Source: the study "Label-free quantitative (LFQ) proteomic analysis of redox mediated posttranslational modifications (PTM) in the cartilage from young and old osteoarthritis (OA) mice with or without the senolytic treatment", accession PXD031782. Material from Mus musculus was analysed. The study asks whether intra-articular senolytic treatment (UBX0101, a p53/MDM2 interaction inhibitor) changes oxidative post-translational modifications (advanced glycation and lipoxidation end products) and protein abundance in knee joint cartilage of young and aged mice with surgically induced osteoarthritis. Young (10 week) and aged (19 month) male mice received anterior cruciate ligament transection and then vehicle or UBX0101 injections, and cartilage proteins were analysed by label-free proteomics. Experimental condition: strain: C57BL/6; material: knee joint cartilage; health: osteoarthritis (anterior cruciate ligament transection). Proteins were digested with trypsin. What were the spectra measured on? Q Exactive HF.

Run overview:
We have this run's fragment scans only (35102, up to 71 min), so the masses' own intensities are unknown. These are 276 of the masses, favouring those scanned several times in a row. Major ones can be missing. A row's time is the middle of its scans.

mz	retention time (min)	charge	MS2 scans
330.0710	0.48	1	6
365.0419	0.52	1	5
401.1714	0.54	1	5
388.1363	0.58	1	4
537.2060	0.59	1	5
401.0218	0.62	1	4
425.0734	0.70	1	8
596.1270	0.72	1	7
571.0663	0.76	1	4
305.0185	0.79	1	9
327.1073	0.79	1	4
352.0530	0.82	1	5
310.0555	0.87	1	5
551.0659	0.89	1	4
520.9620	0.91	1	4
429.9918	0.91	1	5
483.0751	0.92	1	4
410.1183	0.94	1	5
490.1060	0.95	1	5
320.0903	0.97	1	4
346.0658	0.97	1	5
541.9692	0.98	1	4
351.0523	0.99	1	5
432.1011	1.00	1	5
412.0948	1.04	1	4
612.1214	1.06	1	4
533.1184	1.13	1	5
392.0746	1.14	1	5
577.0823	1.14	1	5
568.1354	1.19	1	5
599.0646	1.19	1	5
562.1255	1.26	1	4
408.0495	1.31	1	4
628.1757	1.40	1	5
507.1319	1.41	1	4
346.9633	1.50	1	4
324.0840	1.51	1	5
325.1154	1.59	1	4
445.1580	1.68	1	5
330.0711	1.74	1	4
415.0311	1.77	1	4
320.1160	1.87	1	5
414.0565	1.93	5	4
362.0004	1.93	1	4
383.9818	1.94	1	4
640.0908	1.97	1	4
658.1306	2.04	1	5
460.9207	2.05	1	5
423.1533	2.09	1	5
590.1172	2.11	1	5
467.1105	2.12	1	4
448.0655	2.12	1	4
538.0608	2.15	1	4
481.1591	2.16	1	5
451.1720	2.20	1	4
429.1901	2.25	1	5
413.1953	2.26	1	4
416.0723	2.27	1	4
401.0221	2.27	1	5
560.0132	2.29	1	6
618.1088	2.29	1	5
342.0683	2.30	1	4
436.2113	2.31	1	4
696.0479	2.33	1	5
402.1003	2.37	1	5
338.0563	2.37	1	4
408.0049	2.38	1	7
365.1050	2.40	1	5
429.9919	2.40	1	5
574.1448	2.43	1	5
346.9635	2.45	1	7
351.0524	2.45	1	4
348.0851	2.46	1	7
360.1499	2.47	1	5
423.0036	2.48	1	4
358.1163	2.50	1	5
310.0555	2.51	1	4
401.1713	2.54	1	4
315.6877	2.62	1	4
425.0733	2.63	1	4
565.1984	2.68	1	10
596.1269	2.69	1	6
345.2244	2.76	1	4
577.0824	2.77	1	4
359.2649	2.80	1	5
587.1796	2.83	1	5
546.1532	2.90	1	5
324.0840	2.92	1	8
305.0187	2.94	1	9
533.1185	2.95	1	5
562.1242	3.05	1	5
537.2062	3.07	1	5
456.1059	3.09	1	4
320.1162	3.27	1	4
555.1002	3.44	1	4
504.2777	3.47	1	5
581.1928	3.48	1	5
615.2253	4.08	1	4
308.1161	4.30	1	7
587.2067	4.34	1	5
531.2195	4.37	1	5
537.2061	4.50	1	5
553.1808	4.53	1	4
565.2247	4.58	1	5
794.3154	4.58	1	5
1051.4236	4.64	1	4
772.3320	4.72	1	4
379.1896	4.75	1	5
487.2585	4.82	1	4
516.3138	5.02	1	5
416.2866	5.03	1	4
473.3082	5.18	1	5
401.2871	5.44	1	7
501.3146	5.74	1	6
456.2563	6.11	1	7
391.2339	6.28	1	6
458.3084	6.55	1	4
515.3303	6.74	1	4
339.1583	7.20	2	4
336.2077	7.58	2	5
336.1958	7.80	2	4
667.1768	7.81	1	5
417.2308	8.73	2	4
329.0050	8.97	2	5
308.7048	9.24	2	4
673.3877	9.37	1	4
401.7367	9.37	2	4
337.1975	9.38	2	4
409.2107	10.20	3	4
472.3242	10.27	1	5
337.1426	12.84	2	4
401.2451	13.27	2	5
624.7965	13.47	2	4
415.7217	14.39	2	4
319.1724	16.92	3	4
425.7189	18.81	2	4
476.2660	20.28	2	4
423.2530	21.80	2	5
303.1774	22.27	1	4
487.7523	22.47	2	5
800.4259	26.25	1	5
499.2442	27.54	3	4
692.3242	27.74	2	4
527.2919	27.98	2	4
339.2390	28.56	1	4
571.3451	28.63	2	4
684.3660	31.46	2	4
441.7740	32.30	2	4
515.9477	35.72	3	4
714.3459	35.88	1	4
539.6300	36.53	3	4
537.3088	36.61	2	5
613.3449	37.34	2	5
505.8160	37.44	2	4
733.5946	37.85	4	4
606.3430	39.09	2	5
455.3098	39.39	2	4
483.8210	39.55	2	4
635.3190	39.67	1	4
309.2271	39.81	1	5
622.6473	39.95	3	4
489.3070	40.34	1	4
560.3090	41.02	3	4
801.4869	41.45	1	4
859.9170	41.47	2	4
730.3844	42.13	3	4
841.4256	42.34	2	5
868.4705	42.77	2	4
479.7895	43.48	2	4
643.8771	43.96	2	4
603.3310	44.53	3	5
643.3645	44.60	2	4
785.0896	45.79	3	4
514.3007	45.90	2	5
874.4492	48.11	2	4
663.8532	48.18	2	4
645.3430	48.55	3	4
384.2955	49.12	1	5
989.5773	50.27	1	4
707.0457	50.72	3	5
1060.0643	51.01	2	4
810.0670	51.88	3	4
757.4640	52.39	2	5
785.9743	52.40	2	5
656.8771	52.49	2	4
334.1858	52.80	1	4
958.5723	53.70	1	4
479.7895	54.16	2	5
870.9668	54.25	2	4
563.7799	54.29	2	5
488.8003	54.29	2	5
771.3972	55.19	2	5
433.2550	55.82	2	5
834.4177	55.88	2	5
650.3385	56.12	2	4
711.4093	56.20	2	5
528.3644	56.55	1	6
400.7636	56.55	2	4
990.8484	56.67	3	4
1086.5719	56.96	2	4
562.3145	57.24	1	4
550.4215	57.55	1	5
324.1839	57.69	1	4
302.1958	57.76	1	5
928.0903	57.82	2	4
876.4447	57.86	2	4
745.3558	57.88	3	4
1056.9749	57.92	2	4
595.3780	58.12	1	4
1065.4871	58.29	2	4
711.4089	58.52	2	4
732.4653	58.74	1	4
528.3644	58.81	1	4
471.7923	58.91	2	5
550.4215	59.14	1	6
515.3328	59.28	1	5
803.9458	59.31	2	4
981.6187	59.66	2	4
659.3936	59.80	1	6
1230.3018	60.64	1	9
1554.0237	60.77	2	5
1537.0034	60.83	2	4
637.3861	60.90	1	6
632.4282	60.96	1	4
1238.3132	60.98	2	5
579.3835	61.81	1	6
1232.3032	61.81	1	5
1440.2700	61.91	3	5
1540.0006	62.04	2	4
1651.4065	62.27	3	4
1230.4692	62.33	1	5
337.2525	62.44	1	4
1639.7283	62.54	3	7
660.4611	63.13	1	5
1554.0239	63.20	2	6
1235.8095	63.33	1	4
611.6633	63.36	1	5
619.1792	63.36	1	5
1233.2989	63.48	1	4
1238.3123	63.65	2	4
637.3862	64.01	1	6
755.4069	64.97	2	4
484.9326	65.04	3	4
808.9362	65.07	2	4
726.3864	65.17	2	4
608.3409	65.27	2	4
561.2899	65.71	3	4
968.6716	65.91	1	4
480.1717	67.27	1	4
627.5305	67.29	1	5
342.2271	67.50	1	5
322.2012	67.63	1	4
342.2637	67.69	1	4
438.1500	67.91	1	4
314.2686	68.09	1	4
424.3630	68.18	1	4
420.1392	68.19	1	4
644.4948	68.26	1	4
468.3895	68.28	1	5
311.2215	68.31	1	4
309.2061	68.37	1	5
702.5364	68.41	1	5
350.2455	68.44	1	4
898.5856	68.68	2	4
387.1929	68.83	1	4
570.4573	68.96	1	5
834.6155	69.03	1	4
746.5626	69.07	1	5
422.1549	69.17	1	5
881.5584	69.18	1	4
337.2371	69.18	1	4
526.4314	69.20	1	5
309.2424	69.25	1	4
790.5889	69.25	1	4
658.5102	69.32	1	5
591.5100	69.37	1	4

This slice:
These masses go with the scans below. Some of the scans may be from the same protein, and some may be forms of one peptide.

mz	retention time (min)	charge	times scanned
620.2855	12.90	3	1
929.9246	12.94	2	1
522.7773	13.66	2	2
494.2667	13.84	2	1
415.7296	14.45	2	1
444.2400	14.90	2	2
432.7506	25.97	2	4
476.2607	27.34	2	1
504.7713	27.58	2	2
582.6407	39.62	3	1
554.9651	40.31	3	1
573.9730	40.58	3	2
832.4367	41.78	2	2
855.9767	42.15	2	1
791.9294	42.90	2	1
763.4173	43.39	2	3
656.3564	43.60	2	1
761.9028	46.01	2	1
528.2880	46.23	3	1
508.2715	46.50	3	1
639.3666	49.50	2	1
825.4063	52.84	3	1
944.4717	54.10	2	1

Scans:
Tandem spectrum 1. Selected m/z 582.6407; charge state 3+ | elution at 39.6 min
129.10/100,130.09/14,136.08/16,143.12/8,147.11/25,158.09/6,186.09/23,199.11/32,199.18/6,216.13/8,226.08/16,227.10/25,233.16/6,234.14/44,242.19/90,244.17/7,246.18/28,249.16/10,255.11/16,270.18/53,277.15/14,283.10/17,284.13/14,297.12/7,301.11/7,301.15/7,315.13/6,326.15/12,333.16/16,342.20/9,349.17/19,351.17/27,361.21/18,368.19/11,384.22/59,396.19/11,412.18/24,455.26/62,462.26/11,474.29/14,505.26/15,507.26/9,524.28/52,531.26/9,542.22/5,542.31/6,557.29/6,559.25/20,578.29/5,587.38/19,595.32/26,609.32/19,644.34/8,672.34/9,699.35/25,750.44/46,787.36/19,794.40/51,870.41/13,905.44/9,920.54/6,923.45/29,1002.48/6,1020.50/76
Identified fragments: [(129.10, "a1"), (242.19, "a2"), (1020.50, "y9"), (455.26, "b4"), (384.22, "b3"), (270.18, "b2"), (524.28, "b5-H2O"), (794.40, "y7"), (234.14, "y2"), (199.11, "internal PE-CO"), (923.45, "y8"), (595.32, "b6-H2O"), (227.10, "internal PE"), (147.11, "y1"), (412.18, "internal PEGQ"), (186.09, "internal NA"), (559.25, "internal PEGQF"), (349.17, "y3"), (609.32, "y5"), (333.16, "internal GQF"), (284.13, "internal PEG"), (130.09, "y1-NH3"), (905.44, "y8-H2O"), (672.34, "internal PEGQFI"), (216.13, "y2-H2O"), (297.12, "internal EGQ-H2O"), (315.13, "internal EGQ"), (158.09, "internal NA-CO"), (1002.48, "y9-H2O")]
Peptide matches:
  [+43.0058]-ILNASAIPEGQFIDSK, good, 90%

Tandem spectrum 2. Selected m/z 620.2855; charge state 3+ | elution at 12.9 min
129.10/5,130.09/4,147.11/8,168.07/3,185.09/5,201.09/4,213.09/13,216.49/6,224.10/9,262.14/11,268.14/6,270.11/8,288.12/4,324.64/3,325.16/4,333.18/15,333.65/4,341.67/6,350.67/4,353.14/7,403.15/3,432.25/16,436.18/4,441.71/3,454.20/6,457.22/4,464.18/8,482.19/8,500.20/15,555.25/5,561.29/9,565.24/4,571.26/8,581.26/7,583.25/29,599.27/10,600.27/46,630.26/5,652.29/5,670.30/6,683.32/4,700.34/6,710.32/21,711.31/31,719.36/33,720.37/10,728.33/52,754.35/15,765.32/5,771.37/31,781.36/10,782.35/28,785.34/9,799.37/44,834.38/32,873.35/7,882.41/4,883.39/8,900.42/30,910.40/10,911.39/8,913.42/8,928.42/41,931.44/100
Identified fragments: [(931.44, "y9"), (728.33, "b5"), (600.27, "b4"), (799.37, "b6"), (928.42, "b7"), (719.36, "y7"), (834.38, "y8"), (711.31, "b5-NH3"), (771.37, "a6"), (900.42, "a7"), (583.25, "b4-NH3"), (782.35, "b6-NH3"), (710.32, "b5-H2O"), (432.25, "y4"), (333.18, "y3"), (500.20, "internal PDGTE"), (213.09, "internal PD"), (262.14, "y2"), (781.36, "b6-H2O"), (910.40, "b7-H2O"), (599.27, "b10++"), (561.29, "y5"), (270.11, "internal PDG"), (913.42, "y9-H2O"), (911.39, "b7-NH3"), (147.11, "y1"), (700.34, "a5"), (454.20, "b3-NH3"), (129.10, "y1-H2O"), (185.09, "internal PD-CO"), (201.09, "internal AE"), (130.09, "y1-NH3"), (457.22, "y9-H2O++"), (288.12, "internal GTE"), (403.15, "internal DGTE")]
Peptide matches:
  [+57.0215]-QREEQAEPDGTEVADK, fair, 70%

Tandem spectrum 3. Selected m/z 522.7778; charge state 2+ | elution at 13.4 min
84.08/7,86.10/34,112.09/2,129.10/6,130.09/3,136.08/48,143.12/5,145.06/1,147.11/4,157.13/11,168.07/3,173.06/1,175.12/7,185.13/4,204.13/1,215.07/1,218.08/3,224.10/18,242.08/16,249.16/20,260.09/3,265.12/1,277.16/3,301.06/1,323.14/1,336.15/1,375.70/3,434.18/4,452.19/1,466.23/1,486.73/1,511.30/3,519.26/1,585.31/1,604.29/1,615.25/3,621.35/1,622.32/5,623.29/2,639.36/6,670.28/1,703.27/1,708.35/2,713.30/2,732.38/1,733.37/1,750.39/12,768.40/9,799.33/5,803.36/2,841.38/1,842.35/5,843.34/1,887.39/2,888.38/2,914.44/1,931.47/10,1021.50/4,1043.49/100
Identified fragments: [(136.08, "Y immonium"), (86.10, "L/I immonium"), (249.16, "a2"), (750.39, "y6-H2O"), (931.47, "y7"), (768.40, "y6"), (84.08, "K-NH3 immonium"), (129.10, "y1-H2O"), (639.36, "y5"), (434.18, "internal EQH[+57.0215]-H2O"), (147.11, "y1"), (130.09, "y1-NH3"), (511.30, "y4"), (277.16, "b2"), (615.25, "internal YEQH[+57.0215]"), (375.70, "y6-H2O++"), (452.19, "internal EQH[+57.0215]"), (466.23, "y7++"), (204.13, "y2"), (323.14, "internal QH[+57.0215]"), (914.44, "y7-NH3")]
Peptide matches:
  LYEQH[+57.0215]LGK, fair, 75%

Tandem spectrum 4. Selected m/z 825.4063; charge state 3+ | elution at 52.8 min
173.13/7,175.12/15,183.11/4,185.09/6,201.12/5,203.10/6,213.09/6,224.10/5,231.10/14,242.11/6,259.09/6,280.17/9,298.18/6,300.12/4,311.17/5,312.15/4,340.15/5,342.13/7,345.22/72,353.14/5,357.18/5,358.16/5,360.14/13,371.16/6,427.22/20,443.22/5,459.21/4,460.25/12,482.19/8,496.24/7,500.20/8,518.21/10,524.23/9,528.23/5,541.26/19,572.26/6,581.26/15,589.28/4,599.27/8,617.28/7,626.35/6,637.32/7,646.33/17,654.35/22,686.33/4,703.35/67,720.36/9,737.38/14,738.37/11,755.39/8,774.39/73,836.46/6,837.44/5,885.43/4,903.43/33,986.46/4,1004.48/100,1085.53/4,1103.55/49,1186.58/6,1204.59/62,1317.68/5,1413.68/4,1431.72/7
Identified fragments: [(1004.48, "y9"), (774.39, "y7"), (345.22, "y3"), (703.35, "y6"), (1204.59, "y11"), (1103.55, "y10"), (903.43, "y8"), (654.35, "internal PSLENL"), (427.22, "internal PSLE"), (541.26, "internal PSLEN"), (646.33, "y5"), (175.12, "y1"), (231.10, "internal TE"), (360.14, "internal TEE"), (460.25, "y4"), (518.21, "b5"), (280.17, "internal PSL-H2O"), (500.20, "b5-H2O"), (599.27, "b6-H2O"), (617.28, "b6"), (342.13, "internal TEE-H2O"), (173.13, "internal SL-CO"), (1431.72, "y13"), (1186.58, "y11-H2O"), (371.16, "b4-H2O"), (203.10, "internal TE-CO"), (242.11, "b3-H2O"), (185.09, "internal PS"), (298.18, "internal PSL"), (259.09, "internal EE"), (213.09, "internal TE-H2O"), (443.22, "y4-NH3"), (1317.68, "y12"), (201.12, "internal SL"), (340.15, "internal EEV-H2O"), (357.18, "internal LEN"), (358.16, "internal EEV"), (885.43, "y8-H2O"), (986.46, "y9-H2O"), (1085.53, "y10-H2O"), (183.11, "internal SL-H2O"), (459.21, "internal TEEV"), (686.33, "y6-NH3")]
Peptide matches:
  ASTEEVPSLENLTVTEAGWDGLR, firm, 99%

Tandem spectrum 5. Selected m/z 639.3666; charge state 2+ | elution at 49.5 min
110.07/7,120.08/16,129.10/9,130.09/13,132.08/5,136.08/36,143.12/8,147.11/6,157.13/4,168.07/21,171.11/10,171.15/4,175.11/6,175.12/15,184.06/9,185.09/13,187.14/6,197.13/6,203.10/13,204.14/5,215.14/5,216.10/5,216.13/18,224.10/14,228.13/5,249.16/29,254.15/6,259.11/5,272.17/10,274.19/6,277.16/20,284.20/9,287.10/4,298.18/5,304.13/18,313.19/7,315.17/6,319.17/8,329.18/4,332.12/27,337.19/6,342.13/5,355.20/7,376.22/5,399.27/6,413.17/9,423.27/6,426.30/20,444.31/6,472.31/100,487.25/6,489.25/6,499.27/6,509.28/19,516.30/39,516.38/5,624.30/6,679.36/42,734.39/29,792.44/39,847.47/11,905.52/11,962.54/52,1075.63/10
Identified fragments: [(962.54, "y8"), (679.36, "y5"), (516.30, "y4"), (792.44, "y6"), (136.08, "Y immonium"), (120.08, "F immonium"), (175.12, "y1"), (185.09, "b2-H2O"), (203.10, "b2"), (905.52, "y7"), (1075.63, "y9"), (272.17, "y2"), (284.20, "internal IGL"), (355.20, "b4-H2O"), (175.11, "a2"), (499.27, "y4-NH3"), (298.18, "b3-H2O")]
Peptide matches:
  TTIGLLYPFPR, firm, 99%

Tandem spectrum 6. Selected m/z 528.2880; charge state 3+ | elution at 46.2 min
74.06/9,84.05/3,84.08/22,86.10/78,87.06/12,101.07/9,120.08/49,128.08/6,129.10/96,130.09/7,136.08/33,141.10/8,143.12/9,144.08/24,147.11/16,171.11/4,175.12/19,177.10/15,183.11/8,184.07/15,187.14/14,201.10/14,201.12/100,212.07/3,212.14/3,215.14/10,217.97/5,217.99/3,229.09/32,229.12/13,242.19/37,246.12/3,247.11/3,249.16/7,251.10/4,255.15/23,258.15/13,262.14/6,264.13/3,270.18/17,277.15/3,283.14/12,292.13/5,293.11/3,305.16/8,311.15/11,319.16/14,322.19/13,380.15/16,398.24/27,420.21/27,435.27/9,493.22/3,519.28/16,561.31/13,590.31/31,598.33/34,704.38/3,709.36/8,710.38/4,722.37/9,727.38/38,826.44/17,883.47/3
Identified fragments: [(201.12, "internal VT"), (129.10, "a1"), (86.10, "L/I immonium"), (120.08, "F immonium"), (242.19, "a2"), (136.08, "Y immonium"), (590.31, "y6"), (420.21, "y4"), (398.24, "b3"), (84.08, "K-NH3 immonium"), (270.18, "b2"), (519.28, "y5"), (147.11, "y1"), (319.16, "y3"), (187.14, "internal TI-CO"), (258.15, "internal VTG"), (561.31, "b4"), (215.14, "internal TI"), (74.06, "y1++"), (143.12, "internal AV-CO"), (101.07, "Q immonium"), (183.11, "internal VT-H2O"), (130.09, "y1-NH3"), (262.14, "y2"), (292.13, "internal QY"), (171.11, "internal AV"), (264.13, "internal QY-CO"), (84.05, "Q-NH3 immonium")]
Peptide matches:
  [+57.0215]-VIQYFATIAVTGDK, fair, 70%

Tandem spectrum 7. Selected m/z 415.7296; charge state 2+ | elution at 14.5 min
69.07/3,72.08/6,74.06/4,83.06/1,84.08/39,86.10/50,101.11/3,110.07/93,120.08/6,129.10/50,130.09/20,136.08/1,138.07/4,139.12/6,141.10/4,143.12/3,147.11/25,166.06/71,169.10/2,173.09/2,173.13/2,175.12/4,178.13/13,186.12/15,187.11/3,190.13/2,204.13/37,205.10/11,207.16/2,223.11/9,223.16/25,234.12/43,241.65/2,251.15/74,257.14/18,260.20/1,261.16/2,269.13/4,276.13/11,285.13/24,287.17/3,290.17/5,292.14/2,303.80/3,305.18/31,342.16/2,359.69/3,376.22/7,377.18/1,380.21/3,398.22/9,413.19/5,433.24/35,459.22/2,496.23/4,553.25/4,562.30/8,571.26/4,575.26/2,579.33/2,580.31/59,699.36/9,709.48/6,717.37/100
Identified fragments: [(717.37, "y7"), (110.07, "H immonium"), (251.15, "b2"), (580.31, "y6"), (129.10, "y1-H2O"), (86.10, "L/I immonium"), (84.08, "K-NH3 immonium"), (204.13, "y2"), (433.24, "y5"), (305.18, "y3"), (223.16, "a2"), (147.11, "y1"), (285.13, "internal HF"), (130.09, "y1-NH3"), (257.14, "internal HF-CO"), (186.12, "y2-H2O"), (205.10, "internal FG"), (276.13, "internal FGA"), (699.36, "y7-H2O"), (398.22, "b3"), (562.30, "y6-H2O"), (376.22, "y4"), (120.08, "F immonium"), (413.19, "internal HFGA"), (74.06, "T immonium"), (380.21, "b3-H2O"), (187.11, "y2-NH3"), (287.17, "y3-H2O"), (101.11, "K immonium"), (342.16, "internal HFG"), (173.09, "internal AT"), (377.18, "internal FGAT")]
Peptide matches:
  IHFGATGK, firm, 99%

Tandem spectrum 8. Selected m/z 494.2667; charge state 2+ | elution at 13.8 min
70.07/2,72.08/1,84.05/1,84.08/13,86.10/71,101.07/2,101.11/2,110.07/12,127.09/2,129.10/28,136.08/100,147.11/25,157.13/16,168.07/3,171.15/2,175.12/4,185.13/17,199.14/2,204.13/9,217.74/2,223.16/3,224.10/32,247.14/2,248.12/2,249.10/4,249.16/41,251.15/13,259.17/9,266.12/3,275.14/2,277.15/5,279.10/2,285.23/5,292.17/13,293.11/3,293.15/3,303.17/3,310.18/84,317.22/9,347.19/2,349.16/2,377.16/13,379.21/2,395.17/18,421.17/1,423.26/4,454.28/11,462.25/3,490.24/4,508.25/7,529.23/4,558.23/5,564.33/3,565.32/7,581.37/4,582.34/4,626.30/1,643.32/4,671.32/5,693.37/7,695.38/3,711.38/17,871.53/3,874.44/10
Identified fragments: [(136.08, "Y immonium"), (86.10, "L/I immonium"), (249.16, "a2"), (129.10, "y1-H2O"), (147.11, "y1"), (395.17, "internal EQH"), (711.38, "y6"), (84.08, "K-NH3 immonium"), (377.16, "internal EQH-H2O"), (251.15, "internal HL"), (110.07, "H immonium"), (454.28, "y4"), (874.44, "y7"), (317.22, "y3"), (204.13, "y2"), (693.37, "y6-H2O"), (508.25, "internal EQHL"), (671.32, "b5"), (277.15, "b2"), (558.23, "internal YEQH"), (582.34, "y5"), (643.32, "a5"), (223.16, "internal HL-CO"), (266.12, "internal QH"), (293.11, "internal YE"), (101.07, "Q immonium"), (101.11, "K immonium"), (379.21, "internal QHL"), (347.19, "y6-H2O++"), (84.05, "E-H2O immonium"), (421.17, "internal YEQ")]
Peptide matches:
  LYEQHLGK, firm, 99%

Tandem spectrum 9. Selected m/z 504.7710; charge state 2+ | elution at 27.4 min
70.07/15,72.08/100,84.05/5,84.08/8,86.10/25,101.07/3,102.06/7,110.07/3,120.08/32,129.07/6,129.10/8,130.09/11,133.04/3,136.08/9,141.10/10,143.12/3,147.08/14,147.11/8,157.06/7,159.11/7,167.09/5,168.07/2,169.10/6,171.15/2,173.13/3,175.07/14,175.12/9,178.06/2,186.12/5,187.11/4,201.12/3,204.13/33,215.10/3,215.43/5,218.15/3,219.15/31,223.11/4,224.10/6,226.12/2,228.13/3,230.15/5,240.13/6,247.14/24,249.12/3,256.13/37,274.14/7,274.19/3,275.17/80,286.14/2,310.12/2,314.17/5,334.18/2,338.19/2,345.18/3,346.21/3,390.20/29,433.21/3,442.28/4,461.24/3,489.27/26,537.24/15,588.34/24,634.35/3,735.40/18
Identified fragments: [(72.08, "V immonium"), (256.13, "b3-H2O"), (120.08, "F immonium"), (219.15, "internal VF-CO"), (390.20, "y3"), (489.27, "y4"), (588.34, "y5"), (247.14, "internal VF"), (735.40, "y6"), (175.07, "b2"), (147.08, "a2"), (130.09, "y1-NH3"), (129.10, "y1-H2O"), (147.11, "y1"), (84.08, "K-NH3 immonium"), (159.11, "internal SV-CO"), (274.14, "b3"), (157.06, "b2-H2O"), (169.10, "internal SV-H2O"), (187.11, "internal SV"), (201.12, "y2-NH3"), (346.21, "internal VFV"), (218.15, "y2"), (334.18, "internal SVF")]
Peptide matches:
  SSVFVVD[+57.0215]AK, tentative, 50%
  SSVFVVDAK[+57.0215], speculative, 20%
Too few site-determining ions to place the modification firmly.

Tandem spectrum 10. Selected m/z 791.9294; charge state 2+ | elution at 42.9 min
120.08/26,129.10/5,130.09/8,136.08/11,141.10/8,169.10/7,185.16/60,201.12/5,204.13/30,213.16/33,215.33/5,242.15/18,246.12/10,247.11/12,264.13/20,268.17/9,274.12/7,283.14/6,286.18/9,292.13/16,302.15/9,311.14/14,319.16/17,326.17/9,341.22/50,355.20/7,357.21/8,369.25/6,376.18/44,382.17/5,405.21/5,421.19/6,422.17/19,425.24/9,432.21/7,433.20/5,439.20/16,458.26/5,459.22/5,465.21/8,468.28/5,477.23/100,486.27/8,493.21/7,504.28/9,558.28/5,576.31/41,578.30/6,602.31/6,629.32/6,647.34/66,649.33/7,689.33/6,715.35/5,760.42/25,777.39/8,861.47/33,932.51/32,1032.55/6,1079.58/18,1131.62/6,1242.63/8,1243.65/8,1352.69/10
Identified fragments: [(477.23, "y4"), (647.34, "y6"), (185.16, "a2"), (341.22, "b3"), (376.18, "y3"), (213.16, "b2"), (861.47, "y8"), (932.51, "y9"), (120.08, "F immonium"), (760.42, "y7"), (264.13, "internal QY-CO"), (1079.58, "y10"), (242.15, "internal IQ"), (319.16, "y2"), (439.20, "internal QYF"), (292.13, "internal QY"), (311.14, "internal YF"), (136.08, "Y immonium"), (1352.69, "y12-H2O"), (286.18, "internal ATI"), (504.28, "b4"), (268.17, "internal ATI-H2O"), (357.21, "internal ATIA"), (486.27, "b4-H2O"), (1242.63, "y11"), (130.09, "y1-NH3"), (283.14, "internal YF-CO"), (629.32, "y6-H2O"), (459.22, "y4-H2O"), (129.10, "y1-H2O"), (201.12, "internal VT"), (382.17, "internal YFA")]
Peptide matches:
  VIQYFATIAVTGD[+57.0215]K, fair, 70%
  VIQYFATIAVTGDK[+57.0215], speculative, 5%
Too few site-determining ions to place the modification firmly.

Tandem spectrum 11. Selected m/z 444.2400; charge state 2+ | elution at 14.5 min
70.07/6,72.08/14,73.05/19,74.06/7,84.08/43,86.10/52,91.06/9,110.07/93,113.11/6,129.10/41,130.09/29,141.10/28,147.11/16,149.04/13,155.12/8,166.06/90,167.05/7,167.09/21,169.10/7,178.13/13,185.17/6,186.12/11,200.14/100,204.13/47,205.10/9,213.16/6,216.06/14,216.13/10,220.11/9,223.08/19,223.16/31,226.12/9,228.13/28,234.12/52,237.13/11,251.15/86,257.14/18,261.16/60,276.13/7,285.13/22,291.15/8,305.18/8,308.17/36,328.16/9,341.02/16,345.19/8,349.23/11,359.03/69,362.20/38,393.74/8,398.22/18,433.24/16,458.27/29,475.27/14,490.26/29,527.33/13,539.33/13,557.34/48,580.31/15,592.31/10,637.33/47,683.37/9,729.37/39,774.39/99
Identified fragments: nothing assigned
Peptide matches: none found

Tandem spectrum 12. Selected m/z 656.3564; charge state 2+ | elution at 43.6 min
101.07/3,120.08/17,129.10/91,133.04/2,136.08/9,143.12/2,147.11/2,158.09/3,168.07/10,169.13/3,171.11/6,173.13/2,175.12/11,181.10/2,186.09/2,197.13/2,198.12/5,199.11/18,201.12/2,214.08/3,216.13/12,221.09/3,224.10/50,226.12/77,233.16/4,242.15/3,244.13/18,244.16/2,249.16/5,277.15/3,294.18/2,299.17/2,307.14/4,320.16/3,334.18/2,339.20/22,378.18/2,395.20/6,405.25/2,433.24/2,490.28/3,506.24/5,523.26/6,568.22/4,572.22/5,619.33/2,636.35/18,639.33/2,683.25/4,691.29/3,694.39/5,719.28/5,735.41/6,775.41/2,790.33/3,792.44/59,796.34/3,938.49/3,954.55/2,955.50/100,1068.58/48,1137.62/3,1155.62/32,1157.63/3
Identified fragments: [(955.50, "y8"), (129.10, "a1"), (226.12, "b2-H2O"), (792.44, "y7"), (1068.58, "y9"), (1155.62, "y10"), (339.20, "b3-H2O"), (636.35, "y5"), (244.13, "b2"), (216.13, "a2"), (175.12, "y1"), (136.08, "Y immonium"), (523.26, "y4"), (735.41, "y6"), (395.20, "y3"), (506.24, "y4-NH3"), (249.16, "internal IY-CO"), (320.16, "internal YGV"), (242.15, "internal IQ"), (158.09, "y1-NH3"), (277.15, "internal IY"), (101.07, "Q immonium"), (221.09, "internal YG"), (433.24, "internal IYGV"), (775.41, "y7-NH3"), (173.13, "internal SI-CO"), (619.33, "y5-NH3"), (378.18, "y3-NH3"), (334.18, "internal IYG"), (299.17, "internal IQG"), (186.09, "internal QG"), (201.12, "internal SI")]
Peptide matches:
  [+57.0215]-VSIYGVIQGYR, good, 85%

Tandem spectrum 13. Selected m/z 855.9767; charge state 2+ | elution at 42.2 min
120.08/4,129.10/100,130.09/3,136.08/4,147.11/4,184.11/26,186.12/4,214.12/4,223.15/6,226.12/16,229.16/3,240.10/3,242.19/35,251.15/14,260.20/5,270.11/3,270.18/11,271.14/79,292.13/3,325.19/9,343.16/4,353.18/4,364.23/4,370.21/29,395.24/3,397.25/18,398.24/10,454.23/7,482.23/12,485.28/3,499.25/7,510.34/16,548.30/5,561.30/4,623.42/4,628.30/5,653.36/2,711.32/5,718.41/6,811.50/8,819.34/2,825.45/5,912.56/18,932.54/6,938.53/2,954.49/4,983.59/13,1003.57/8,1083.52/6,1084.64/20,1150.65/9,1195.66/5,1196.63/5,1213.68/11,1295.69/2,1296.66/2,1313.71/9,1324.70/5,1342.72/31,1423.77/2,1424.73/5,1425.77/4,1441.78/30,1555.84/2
Identified fragments: [(129.10, "a1"), (242.19, "a2"), (1441.78, "y13"), (270.18, "b2"), (398.24, "b3"), (1150.65, "y11"), (1313.71, "y12"), (1003.57, "y10"), (932.54, "y9"), (718.41, "y7"), (1424.73, "y13-NH3"), (548.30, "y5"), (147.11, "y1"), (136.08, "Y immonium"), (120.08, "F immonium"), (561.30, "b4"), (130.09, "y1-NH3"), (1296.66, "y12-NH3"), (1295.69, "y12-H2O"), (1423.77, "y13-H2O")]
Peptide matches:
  [+57.0215]-VIQYFATIAVTGDKK, tentative, 60%

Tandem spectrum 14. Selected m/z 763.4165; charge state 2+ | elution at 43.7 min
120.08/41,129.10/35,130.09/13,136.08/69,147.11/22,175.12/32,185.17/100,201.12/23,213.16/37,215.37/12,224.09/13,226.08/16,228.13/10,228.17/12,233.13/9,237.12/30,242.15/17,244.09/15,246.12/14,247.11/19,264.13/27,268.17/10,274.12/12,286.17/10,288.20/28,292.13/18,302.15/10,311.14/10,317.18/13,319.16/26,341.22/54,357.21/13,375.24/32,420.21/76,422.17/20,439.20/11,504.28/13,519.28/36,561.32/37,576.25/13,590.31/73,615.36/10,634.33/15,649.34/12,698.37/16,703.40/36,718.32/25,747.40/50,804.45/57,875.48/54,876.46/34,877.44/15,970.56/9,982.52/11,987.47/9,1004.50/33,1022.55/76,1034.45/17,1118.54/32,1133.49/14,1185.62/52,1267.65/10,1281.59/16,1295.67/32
Identified fragments: [(185.17, "a2"), (1022.55, "y10"), (420.21, "y4"), (590.31, "y6"), (136.08, "Y immonium"), (804.45, "y8"), (341.22, "b3"), (875.48, "y9"), (1185.62, "y11"), (120.08, "F immonium"), (213.16, "b2"), (519.28, "y5"), (703.40, "y7"), (129.10, "y1-H2O"), (1295.67, "y12-H2O"), (264.13, "internal QY-CO"), (319.16, "y3"), (201.12, "internal VT"), (147.11, "y1"), (292.13, "internal QY"), (242.15, "internal IQ"), (634.33, "b5-NH3"), (357.21, "internal ATIA"), (130.09, "y1-NH3"), (504.28, "b4"), (439.20, "internal QYF"), (311.14, "internal YF"), (268.17, "internal ATI-H2O"), (286.17, "internal ATI")]
Peptide matches:
  VIQYFATIAVTGDK, firm, 99%

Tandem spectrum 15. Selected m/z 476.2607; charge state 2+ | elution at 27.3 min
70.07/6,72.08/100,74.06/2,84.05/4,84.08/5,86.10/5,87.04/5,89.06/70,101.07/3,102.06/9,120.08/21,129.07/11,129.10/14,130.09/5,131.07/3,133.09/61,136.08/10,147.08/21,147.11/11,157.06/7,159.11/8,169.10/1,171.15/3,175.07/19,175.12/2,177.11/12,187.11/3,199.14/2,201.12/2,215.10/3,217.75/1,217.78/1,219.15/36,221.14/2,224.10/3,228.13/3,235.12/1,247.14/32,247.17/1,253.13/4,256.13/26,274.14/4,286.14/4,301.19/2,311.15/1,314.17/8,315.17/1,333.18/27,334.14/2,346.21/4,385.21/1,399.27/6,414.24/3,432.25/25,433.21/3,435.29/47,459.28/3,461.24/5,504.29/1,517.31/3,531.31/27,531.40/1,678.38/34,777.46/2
Identified fragments: [(72.08, "V immonium"), (219.15, "internal VF-CO"), (678.38, "y6"), (247.14, "internal VF"), (531.31, "y5"), (333.18, "y3"), (256.13, "b3-H2O"), (432.25, "y4"), (120.08, "F immonium"), (147.08, "a2"), (175.07, "b2"), (129.10, "y1-H2O"), (147.11, "y1"), (159.11, "internal SV-CO"), (314.17, "internal VVD"), (157.06, "b2-H2O"), (84.08, "K-NH3 immonium"), (461.24, "internal FVVD"), (130.09, "y1-NH3"), (346.21, "internal VFV"), (274.14, "b3"), (286.14, "internal VDA"), (414.24, "y4-H2O"), (171.15, "internal VV-CO"), (215.10, "internal VD"), (187.11, "internal SV"), (777.46, "y7"), (201.12, "y2-NH3"), (199.14, "internal VV"), (385.21, "internal VVDA"), (169.10, "internal SV-H2O")]
Peptide matches:
  SSVFVVDAK, firm, 99%

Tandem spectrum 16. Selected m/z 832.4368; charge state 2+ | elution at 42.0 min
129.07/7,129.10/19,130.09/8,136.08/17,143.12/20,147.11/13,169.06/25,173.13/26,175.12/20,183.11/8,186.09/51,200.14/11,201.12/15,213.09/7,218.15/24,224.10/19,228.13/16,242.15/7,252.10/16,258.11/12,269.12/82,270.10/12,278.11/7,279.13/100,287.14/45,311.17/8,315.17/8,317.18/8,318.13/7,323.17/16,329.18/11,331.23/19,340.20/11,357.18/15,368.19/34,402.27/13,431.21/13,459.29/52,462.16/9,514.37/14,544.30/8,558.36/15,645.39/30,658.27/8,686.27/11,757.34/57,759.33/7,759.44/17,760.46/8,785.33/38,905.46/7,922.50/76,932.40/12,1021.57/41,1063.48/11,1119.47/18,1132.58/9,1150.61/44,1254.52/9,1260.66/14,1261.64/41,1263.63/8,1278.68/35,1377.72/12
Identified fragments: [(269.12, "b3-H2O"), (922.50, "y9"), (459.29, "y5"), (186.09, "b2"), (287.14, "b3"), (1150.61, "y11"), (1261.64, "y12-NH3"), (1021.57, "y10"), (1278.68, "y12"), (368.19, "b4-H2O"), (645.39, "y7"), (169.06, "b2-NH3"), (218.15, "y2"), (129.10, "y1-H2O"), (331.23, "y3"), (136.08, "Y immonium"), (759.44, "y8"), (228.13, "internal VQ"), (558.36, "y6"), (357.18, "internal VQQ[+0.9840]"), (201.12, "y2-NH3"), (1260.66, "y12-H2O"), (402.27, "y4"), (147.11, "y1"), (200.14, "y2-H2O"), (329.18, "internal QTV"), (130.09, "y1-NH3"), (311.17, "internal QTV-H2O"), (315.17, "internal SVGA"), (129.07, "internal GA"), (278.11, "internal YN"), (242.15, "internal GAL")]
Peptide matches:
  GQTVQQ[+0.9840]VYNSVGALAK, firm, 99%

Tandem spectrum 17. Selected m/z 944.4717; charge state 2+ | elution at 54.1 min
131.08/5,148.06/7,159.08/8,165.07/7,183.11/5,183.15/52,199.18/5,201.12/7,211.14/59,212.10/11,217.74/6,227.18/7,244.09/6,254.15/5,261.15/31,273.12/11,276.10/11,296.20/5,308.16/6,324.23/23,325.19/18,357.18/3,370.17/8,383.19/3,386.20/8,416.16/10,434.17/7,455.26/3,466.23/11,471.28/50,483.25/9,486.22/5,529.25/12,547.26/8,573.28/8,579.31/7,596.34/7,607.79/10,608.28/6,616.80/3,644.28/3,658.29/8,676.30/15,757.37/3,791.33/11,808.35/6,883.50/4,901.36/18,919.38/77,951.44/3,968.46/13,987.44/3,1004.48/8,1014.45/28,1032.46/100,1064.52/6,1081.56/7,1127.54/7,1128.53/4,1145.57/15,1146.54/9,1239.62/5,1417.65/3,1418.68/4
Identified fragments: [(1032.46, "b9"), (919.38, "b8"), (211.14, "internal PL"), (183.15, "internal PL-CO"), (471.28, "y4"), (261.15, "y2"), (1014.45, "b9-H2O"), (324.23, "internal PLL"), (325.19, "internal NPL"), (901.36, "b8-H2O"), (676.30, "b6"), (529.25, "b5-H2O"), (276.10, "b2"), (212.10, "b2-CH4SO"), (791.33, "b7"), (273.12, "internal SAN"), (416.16, "b4-H2O"), (483.25, "b5-CH4SO"), (370.17, "b4-CH4SO"), (386.20, "internal ISAN"), (1004.48, "a9"), (658.29, "b6-H2O"), (547.26, "b5"), (159.08, "internal GT"), (434.17, "b4"), (1127.54, "b10-H2O"), (148.06, "y1"), (1081.56, "b10-CH4SO"), (227.18, "internal II"), (201.12, "internal IS"), (244.09, "internal DQ"), (199.18, "internal II-CO"), (131.08, "internal GT-CO"), (486.22, "internal LEDQ"), (183.11, "internal IS-H2O"), (1239.62, "b12-CH4SO"), (1128.53, "b10-NH3"), (1417.65, "b13"), (357.18, "internal DQI")]
Peptide matches:
  M[+15.9949]QGTLEDQIISANPLLE, firm, 99%

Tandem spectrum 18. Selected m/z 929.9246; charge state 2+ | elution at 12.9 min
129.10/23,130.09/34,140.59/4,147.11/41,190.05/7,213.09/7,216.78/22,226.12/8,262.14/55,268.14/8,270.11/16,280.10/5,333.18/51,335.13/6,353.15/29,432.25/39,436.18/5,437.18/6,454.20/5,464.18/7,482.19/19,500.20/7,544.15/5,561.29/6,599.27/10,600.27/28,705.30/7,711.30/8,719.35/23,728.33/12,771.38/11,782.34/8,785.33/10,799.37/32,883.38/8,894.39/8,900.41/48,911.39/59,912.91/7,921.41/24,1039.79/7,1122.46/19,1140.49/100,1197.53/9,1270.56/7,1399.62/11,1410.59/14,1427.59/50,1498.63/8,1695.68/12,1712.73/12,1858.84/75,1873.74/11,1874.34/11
Identified fragments: [(1140.49, "b9"), (1858.84, "parent"), (911.39, "b7-NH3"), (262.14, "y2"), (333.18, "y3"), (1427.59, "b12"), (147.11, "y1"), (432.25, "y4"), (130.09, "y1-NH3"), (799.37, "b6"), (600.27, "b4"), (921.41, "parent-NH3++"), (129.10, "y1-H2O"), (719.35, "y7"), (1122.46, "b9-H2O"), (270.11, "internal PDG"), (1410.59, "b12-NH3"), (728.33, "b5"), (1695.68, "b15-NH3"), (1712.73, "b15"), (771.38, "a6"), (599.27, "b10++"), (1197.53, "b10"), (711.30, "b5-NH3"), (268.14, "b2-NH3"), (782.34, "b6-NH3"), (213.09, "internal PD"), (705.30, "b12-H2O++"), (500.20, "internal PDGTE"), (561.29, "y5"), (454.20, "b3-NH3")]
Peptide matches:
  QRE[+57.0215]EQAEPDGTEVADK, speculative, 25%
  QREE[+57.0215]QAEPDGTEVADK, speculative, 25%
  [+57.0215]-QREEQAEPDGTEVADK, speculative, 15%
Too few site-determining ions to place the modification firmly.

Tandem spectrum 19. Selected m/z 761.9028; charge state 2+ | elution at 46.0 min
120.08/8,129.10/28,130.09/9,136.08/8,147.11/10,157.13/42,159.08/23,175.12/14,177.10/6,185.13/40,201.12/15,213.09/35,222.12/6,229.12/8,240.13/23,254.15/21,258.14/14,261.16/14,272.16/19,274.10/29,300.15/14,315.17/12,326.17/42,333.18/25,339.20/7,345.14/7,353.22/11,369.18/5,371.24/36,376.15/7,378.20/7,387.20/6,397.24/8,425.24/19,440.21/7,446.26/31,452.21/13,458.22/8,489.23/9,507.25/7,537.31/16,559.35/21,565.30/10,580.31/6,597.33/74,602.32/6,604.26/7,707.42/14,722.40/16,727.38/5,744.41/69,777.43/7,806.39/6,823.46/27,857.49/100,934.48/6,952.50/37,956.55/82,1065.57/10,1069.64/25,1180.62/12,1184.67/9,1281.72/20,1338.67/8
Identified fragments: [(157.13, "a2"), (185.13, "b2"), (952.50, "y7"), (446.26, "y3"), (274.10, "internal SAD"), (129.10, "y1-H2O"), (823.46, "y6"), (333.18, "y2"), (254.15, "b3-H2O"), (559.35, "y4"), (272.16, "b3"), (722.40, "y5"), (300.15, "internal ADI"), (1180.62, "y9"), (315.17, "y2-H2O"), (1065.57, "y8"), (147.11, "y1"), (130.09, "y1-NH3"), (136.08, "Y immonium"), (1338.67, "y11"), (458.22, "b5"), (507.25, "internal IETY"), (440.21, "b5-H2O"), (378.20, "internal TYL"), (345.14, "internal ASAD"), (934.48, "y7-H2O")]
Peptide matches:
  LASADIETYLLE[+57.0215]K, good, 90%

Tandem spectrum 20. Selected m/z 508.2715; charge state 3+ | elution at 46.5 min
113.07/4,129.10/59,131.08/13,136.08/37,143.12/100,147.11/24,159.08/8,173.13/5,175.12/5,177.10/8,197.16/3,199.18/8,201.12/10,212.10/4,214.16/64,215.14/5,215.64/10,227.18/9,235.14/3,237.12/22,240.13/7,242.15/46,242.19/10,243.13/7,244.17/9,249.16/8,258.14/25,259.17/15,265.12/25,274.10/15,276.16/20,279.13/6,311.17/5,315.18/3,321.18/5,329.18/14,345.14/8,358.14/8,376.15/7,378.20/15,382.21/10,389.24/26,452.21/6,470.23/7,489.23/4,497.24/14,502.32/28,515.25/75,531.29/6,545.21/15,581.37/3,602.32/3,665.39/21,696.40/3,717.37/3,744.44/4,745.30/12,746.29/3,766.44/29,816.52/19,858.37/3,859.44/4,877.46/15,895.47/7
Identified fragments: [(143.12, "a1"), (515.25, "b5"), (214.16, "a2"), (129.10, "y1-H2O"), (242.15, "b2"), (136.08, "Y immonium"), (766.44, "y6"), (502.32, "y4"), (389.24, "y3"), (265.12, "internal TY"), (258.14, "y2-H2O"), (147.11, "y1"), (237.12, "internal TY-CO"), (665.39, "y5"), (276.16, "y2"), (378.20, "internal TYL"), (274.10, "internal SAD"), (877.46, "y7-H2O"), (497.24, "b5-H2O"), (329.18, "b3"), (131.08, "internal AS-CO"), (382.21, "b4-H2O"), (227.18, "internal LL"), (199.18, "internal LL-CO"), (159.08, "internal AS"), (345.14, "internal ASAD"), (243.13, "internal IE"), (895.47, "y7"), (215.14, "internal IE-CO"), (311.17, "b3-H2O")]
Peptide matches:
  [+57.0215]-LASADIETYLLEK, fair, 75%

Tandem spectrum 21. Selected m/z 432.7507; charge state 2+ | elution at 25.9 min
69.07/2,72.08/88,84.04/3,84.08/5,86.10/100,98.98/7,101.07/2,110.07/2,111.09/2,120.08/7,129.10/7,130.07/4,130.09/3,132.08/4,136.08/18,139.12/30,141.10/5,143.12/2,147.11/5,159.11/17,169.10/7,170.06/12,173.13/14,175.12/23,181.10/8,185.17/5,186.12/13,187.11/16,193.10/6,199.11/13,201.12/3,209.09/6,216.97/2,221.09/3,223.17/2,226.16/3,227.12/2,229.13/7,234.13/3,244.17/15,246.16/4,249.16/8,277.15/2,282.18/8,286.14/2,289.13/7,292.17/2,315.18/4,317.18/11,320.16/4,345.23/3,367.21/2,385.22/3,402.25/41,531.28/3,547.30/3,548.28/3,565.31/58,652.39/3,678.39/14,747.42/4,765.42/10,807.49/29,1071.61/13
Identified fragments: [(86.10, "L/I immonium"), (72.08, "V immonium"), (565.31, "y5"), (402.25, "y4"), (175.12, "y1"), (136.08, "Y immonium"), (159.11, "a2"), (187.11, "b2"), (173.13, "internal SI-CO"), (678.39, "y6"), (765.42, "y7"), (282.18, "b3-H2O"), (249.16, "internal IY-CO"), (229.13, "y2-NH3"), (169.10, "b2-H2O"), (193.10, "internal YG-CO"), (747.42, "y7-H2O"), (320.16, "internal YGV"), (246.16, "y2"), (548.28, "y5-NH3"), (221.09, "internal YG"), (345.23, "y3"), (385.22, "y4-NH3"), (201.12, "internal SI"), (277.15, "internal IY")]
Peptide matches:
  VSIYGVAR, firm, 99%

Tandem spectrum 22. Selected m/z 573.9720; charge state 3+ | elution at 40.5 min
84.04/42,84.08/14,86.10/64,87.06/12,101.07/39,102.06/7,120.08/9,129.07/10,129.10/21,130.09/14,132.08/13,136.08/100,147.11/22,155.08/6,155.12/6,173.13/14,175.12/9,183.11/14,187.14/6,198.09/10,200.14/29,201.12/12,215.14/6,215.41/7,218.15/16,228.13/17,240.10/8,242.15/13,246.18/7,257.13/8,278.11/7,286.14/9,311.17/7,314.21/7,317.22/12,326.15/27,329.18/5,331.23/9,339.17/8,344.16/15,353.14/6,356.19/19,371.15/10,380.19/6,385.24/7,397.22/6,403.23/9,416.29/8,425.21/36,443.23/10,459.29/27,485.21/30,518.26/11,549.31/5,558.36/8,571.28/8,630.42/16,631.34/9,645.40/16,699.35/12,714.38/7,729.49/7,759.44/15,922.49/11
Relative to scan 16, this peptide measures about 56.04 Da heavier. Shared peaks include scan 16's y1, y2, y3, y5, y6, y7, y8 and y9.
Identified fragments: [(136.08, "Y immonium"), (86.10, "L/I immonium"), (84.04, "Q-NH3 immonium"), (101.07, "Q immonium"), (425.21, "b4-H2O"), (200.14, "y2-H2O"), (326.15, "b3-H2O"), (459.29, "y5"), (147.11, "y1"), (129.10, "y1-H2O"), (356.19, "internal VQQ"), (228.13, "internal VQ"), (218.15, "y2"), (645.40, "y7"), (759.44, "y8"), (344.16, "b3"), (84.08, "K-NH3 immonium"), (130.09, "y1-NH3"), (242.15, "internal GAL"), (87.06, "a1"), (201.12, "y2-NH3"), (699.35, "b6"), (922.49, "y9"), (129.07, "internal GA"), (443.23, "b4"), (331.23, "y3"), (257.13, "internal QQ"), (558.36, "y6"), (571.28, "b5"), (278.11, "internal YN"), (385.24, "y4-NH3"), (311.17, "internal QTV-H2O"), (314.21, "y3-NH3"), (329.18, "internal QTV")]
Peptide matches:
  [+57.0215]-GQTVQQVYNSVGALAK, fair, 75%

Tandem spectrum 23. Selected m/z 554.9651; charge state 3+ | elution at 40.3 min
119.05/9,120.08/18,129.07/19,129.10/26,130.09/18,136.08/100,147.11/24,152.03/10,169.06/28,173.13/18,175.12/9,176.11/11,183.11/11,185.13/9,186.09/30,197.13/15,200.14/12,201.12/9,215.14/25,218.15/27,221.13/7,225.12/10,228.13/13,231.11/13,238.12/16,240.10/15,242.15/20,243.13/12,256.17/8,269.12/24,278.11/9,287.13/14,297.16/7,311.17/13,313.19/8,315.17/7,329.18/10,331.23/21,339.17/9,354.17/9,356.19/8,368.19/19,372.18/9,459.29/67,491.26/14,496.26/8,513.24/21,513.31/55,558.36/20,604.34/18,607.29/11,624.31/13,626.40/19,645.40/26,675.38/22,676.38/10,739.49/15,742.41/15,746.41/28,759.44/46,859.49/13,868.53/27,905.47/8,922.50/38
Relative to scan 16, the neutral mass is about 0.99 Da lighter. Shared peaks include that scan's y1, y2, y3, y5, y6, y7, y8 and y9.
Identified fragments: [(136.08, "Y immonium"), (459.29, "y5"), (759.44, "y8"), (922.50, "y9"), (186.09, "b2"), (169.06, "b2-NH3"), (218.15, "y2"), (645.40, "y7"), (129.10, "y1-H2O"), (269.12, "b3-H2O"), (147.11, "y1"), (331.23, "y3"), (558.36, "y6"), (242.15, "internal GAL"), (129.07, "internal GA"), (368.19, "b4-H2O"), (130.09, "y1-NH3"), (742.41, "y8-NH3"), (287.13, "b3"), (311.17, "internal QTV-H2O"), (624.31, "b6-H2O"), (228.13, "internal VQ"), (200.14, "y2-H2O"), (329.18, "internal QTV"), (201.12, "y2-NH3"), (185.13, "internal AL"), (278.11, "internal YN"), (313.19, "internal GALA"), (905.47, "y9-NH3"), (496.26, "b5-H2O"), (256.17, "internal ALA"), (356.19, "internal VQQ"), (315.17, "internal SVGA")]
Peptide matches:
  GQTVQQVYNSVGALAK, firm, 99%
Apparently also in the isolation window: EIEIIPLQR (2+), giving y1 175.12, b2 243.13, b3 372.18, y4 513.31, y5 626.40, y6 739.49, y7 868.53

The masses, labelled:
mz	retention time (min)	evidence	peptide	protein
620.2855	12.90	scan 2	[+57.0215]-QREEQAEPDGTEVADK (uncertain)	Myh4 (or a close relative), if the peptide is right
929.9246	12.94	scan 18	QRE[+57.0215]EQAEPDGTEVADK (only a guess)	Myh4 (or a close relative), if the peptide is right
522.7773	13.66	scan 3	LYEQH[+57.0215]LGK (uncertain)	Myh4 (or a close relative), if the peptide is right
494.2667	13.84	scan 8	LYEQHLGK	Myh4 (or a close relative)
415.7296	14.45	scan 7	IHFGATGK	Myh4 (or a close relative)
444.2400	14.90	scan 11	unlabelled	-
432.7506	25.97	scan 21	VSIYGVAR	Tnc
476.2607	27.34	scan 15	SSVFVVDAK	Myh4 (or a close relative)
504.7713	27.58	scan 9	SSVFVVD[+57.0215]AK (uncertain)	Myh4 (or a close relative), if the peptide is right
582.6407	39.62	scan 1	[+43.0058]-ILNASAIPEGQFIDSK	a variant or close relative of Myh4
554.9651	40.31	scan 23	GQTVQQVYNSVGALAK	Myh4 (or a close relative)
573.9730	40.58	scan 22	[+57.0215]-GQTVQQVYNSVGALAK (uncertain)	Myh4 (or a close relative), if the peptide is right
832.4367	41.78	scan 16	GQTVQQ[+0.9840]VYNSVGALAK	Myh4 (or a close relative)
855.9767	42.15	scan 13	[+57.0215]-VIQYFATIAVTGDKK (uncertain)	Myh4 (or a close relative), if the peptide is right
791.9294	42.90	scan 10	VIQYFATIAVTGD[+57.0215]K (uncertain)	Myh4 (or a close relative), if the peptide is right
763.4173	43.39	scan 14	VIQYFATIAVTGDK	Myh4 (or a close relative)
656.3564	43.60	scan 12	[+57.0215]-VSIYGVIQGYR	Tnc
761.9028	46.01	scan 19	LASADIETYLLE[+57.0215]K	Myh4 (or a close relative)
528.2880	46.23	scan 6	[+57.0215]-VIQYFATIAVTGDK (uncertain)	Myh4 (or a close relative), if the peptide is right
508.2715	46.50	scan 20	[+57.0215]-LASADIETYLLEK (uncertain)	Myh4 (or a close relative), if the peptide is right
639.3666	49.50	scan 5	TTIGLLYPFPR	Tnc
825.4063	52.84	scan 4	ASTEEVPSLENLTVTEAGWDGLR	Tnc
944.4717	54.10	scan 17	M[+15.9949]QGTLEDQIISANPLLE	Myh4 (or a close relative)

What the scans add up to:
- Scans 1, 7, 8, 14, 15, 16, 17, 19 and 23: 8 peptides of Myosin-4 (Myh4, Q5SX39) or of its close relatives. Scans 2, 3, 6, 9, 10, 13, 18, 20 and 22 may belong here too.
- Scans 4, 5, 12 and 21: 4 peptides of Tenascin (Tnc, Q80YX1). These scans cover residues 1069-1091, 1142-1149, 1324-1334 and 1881-1891 of its 2110 residues.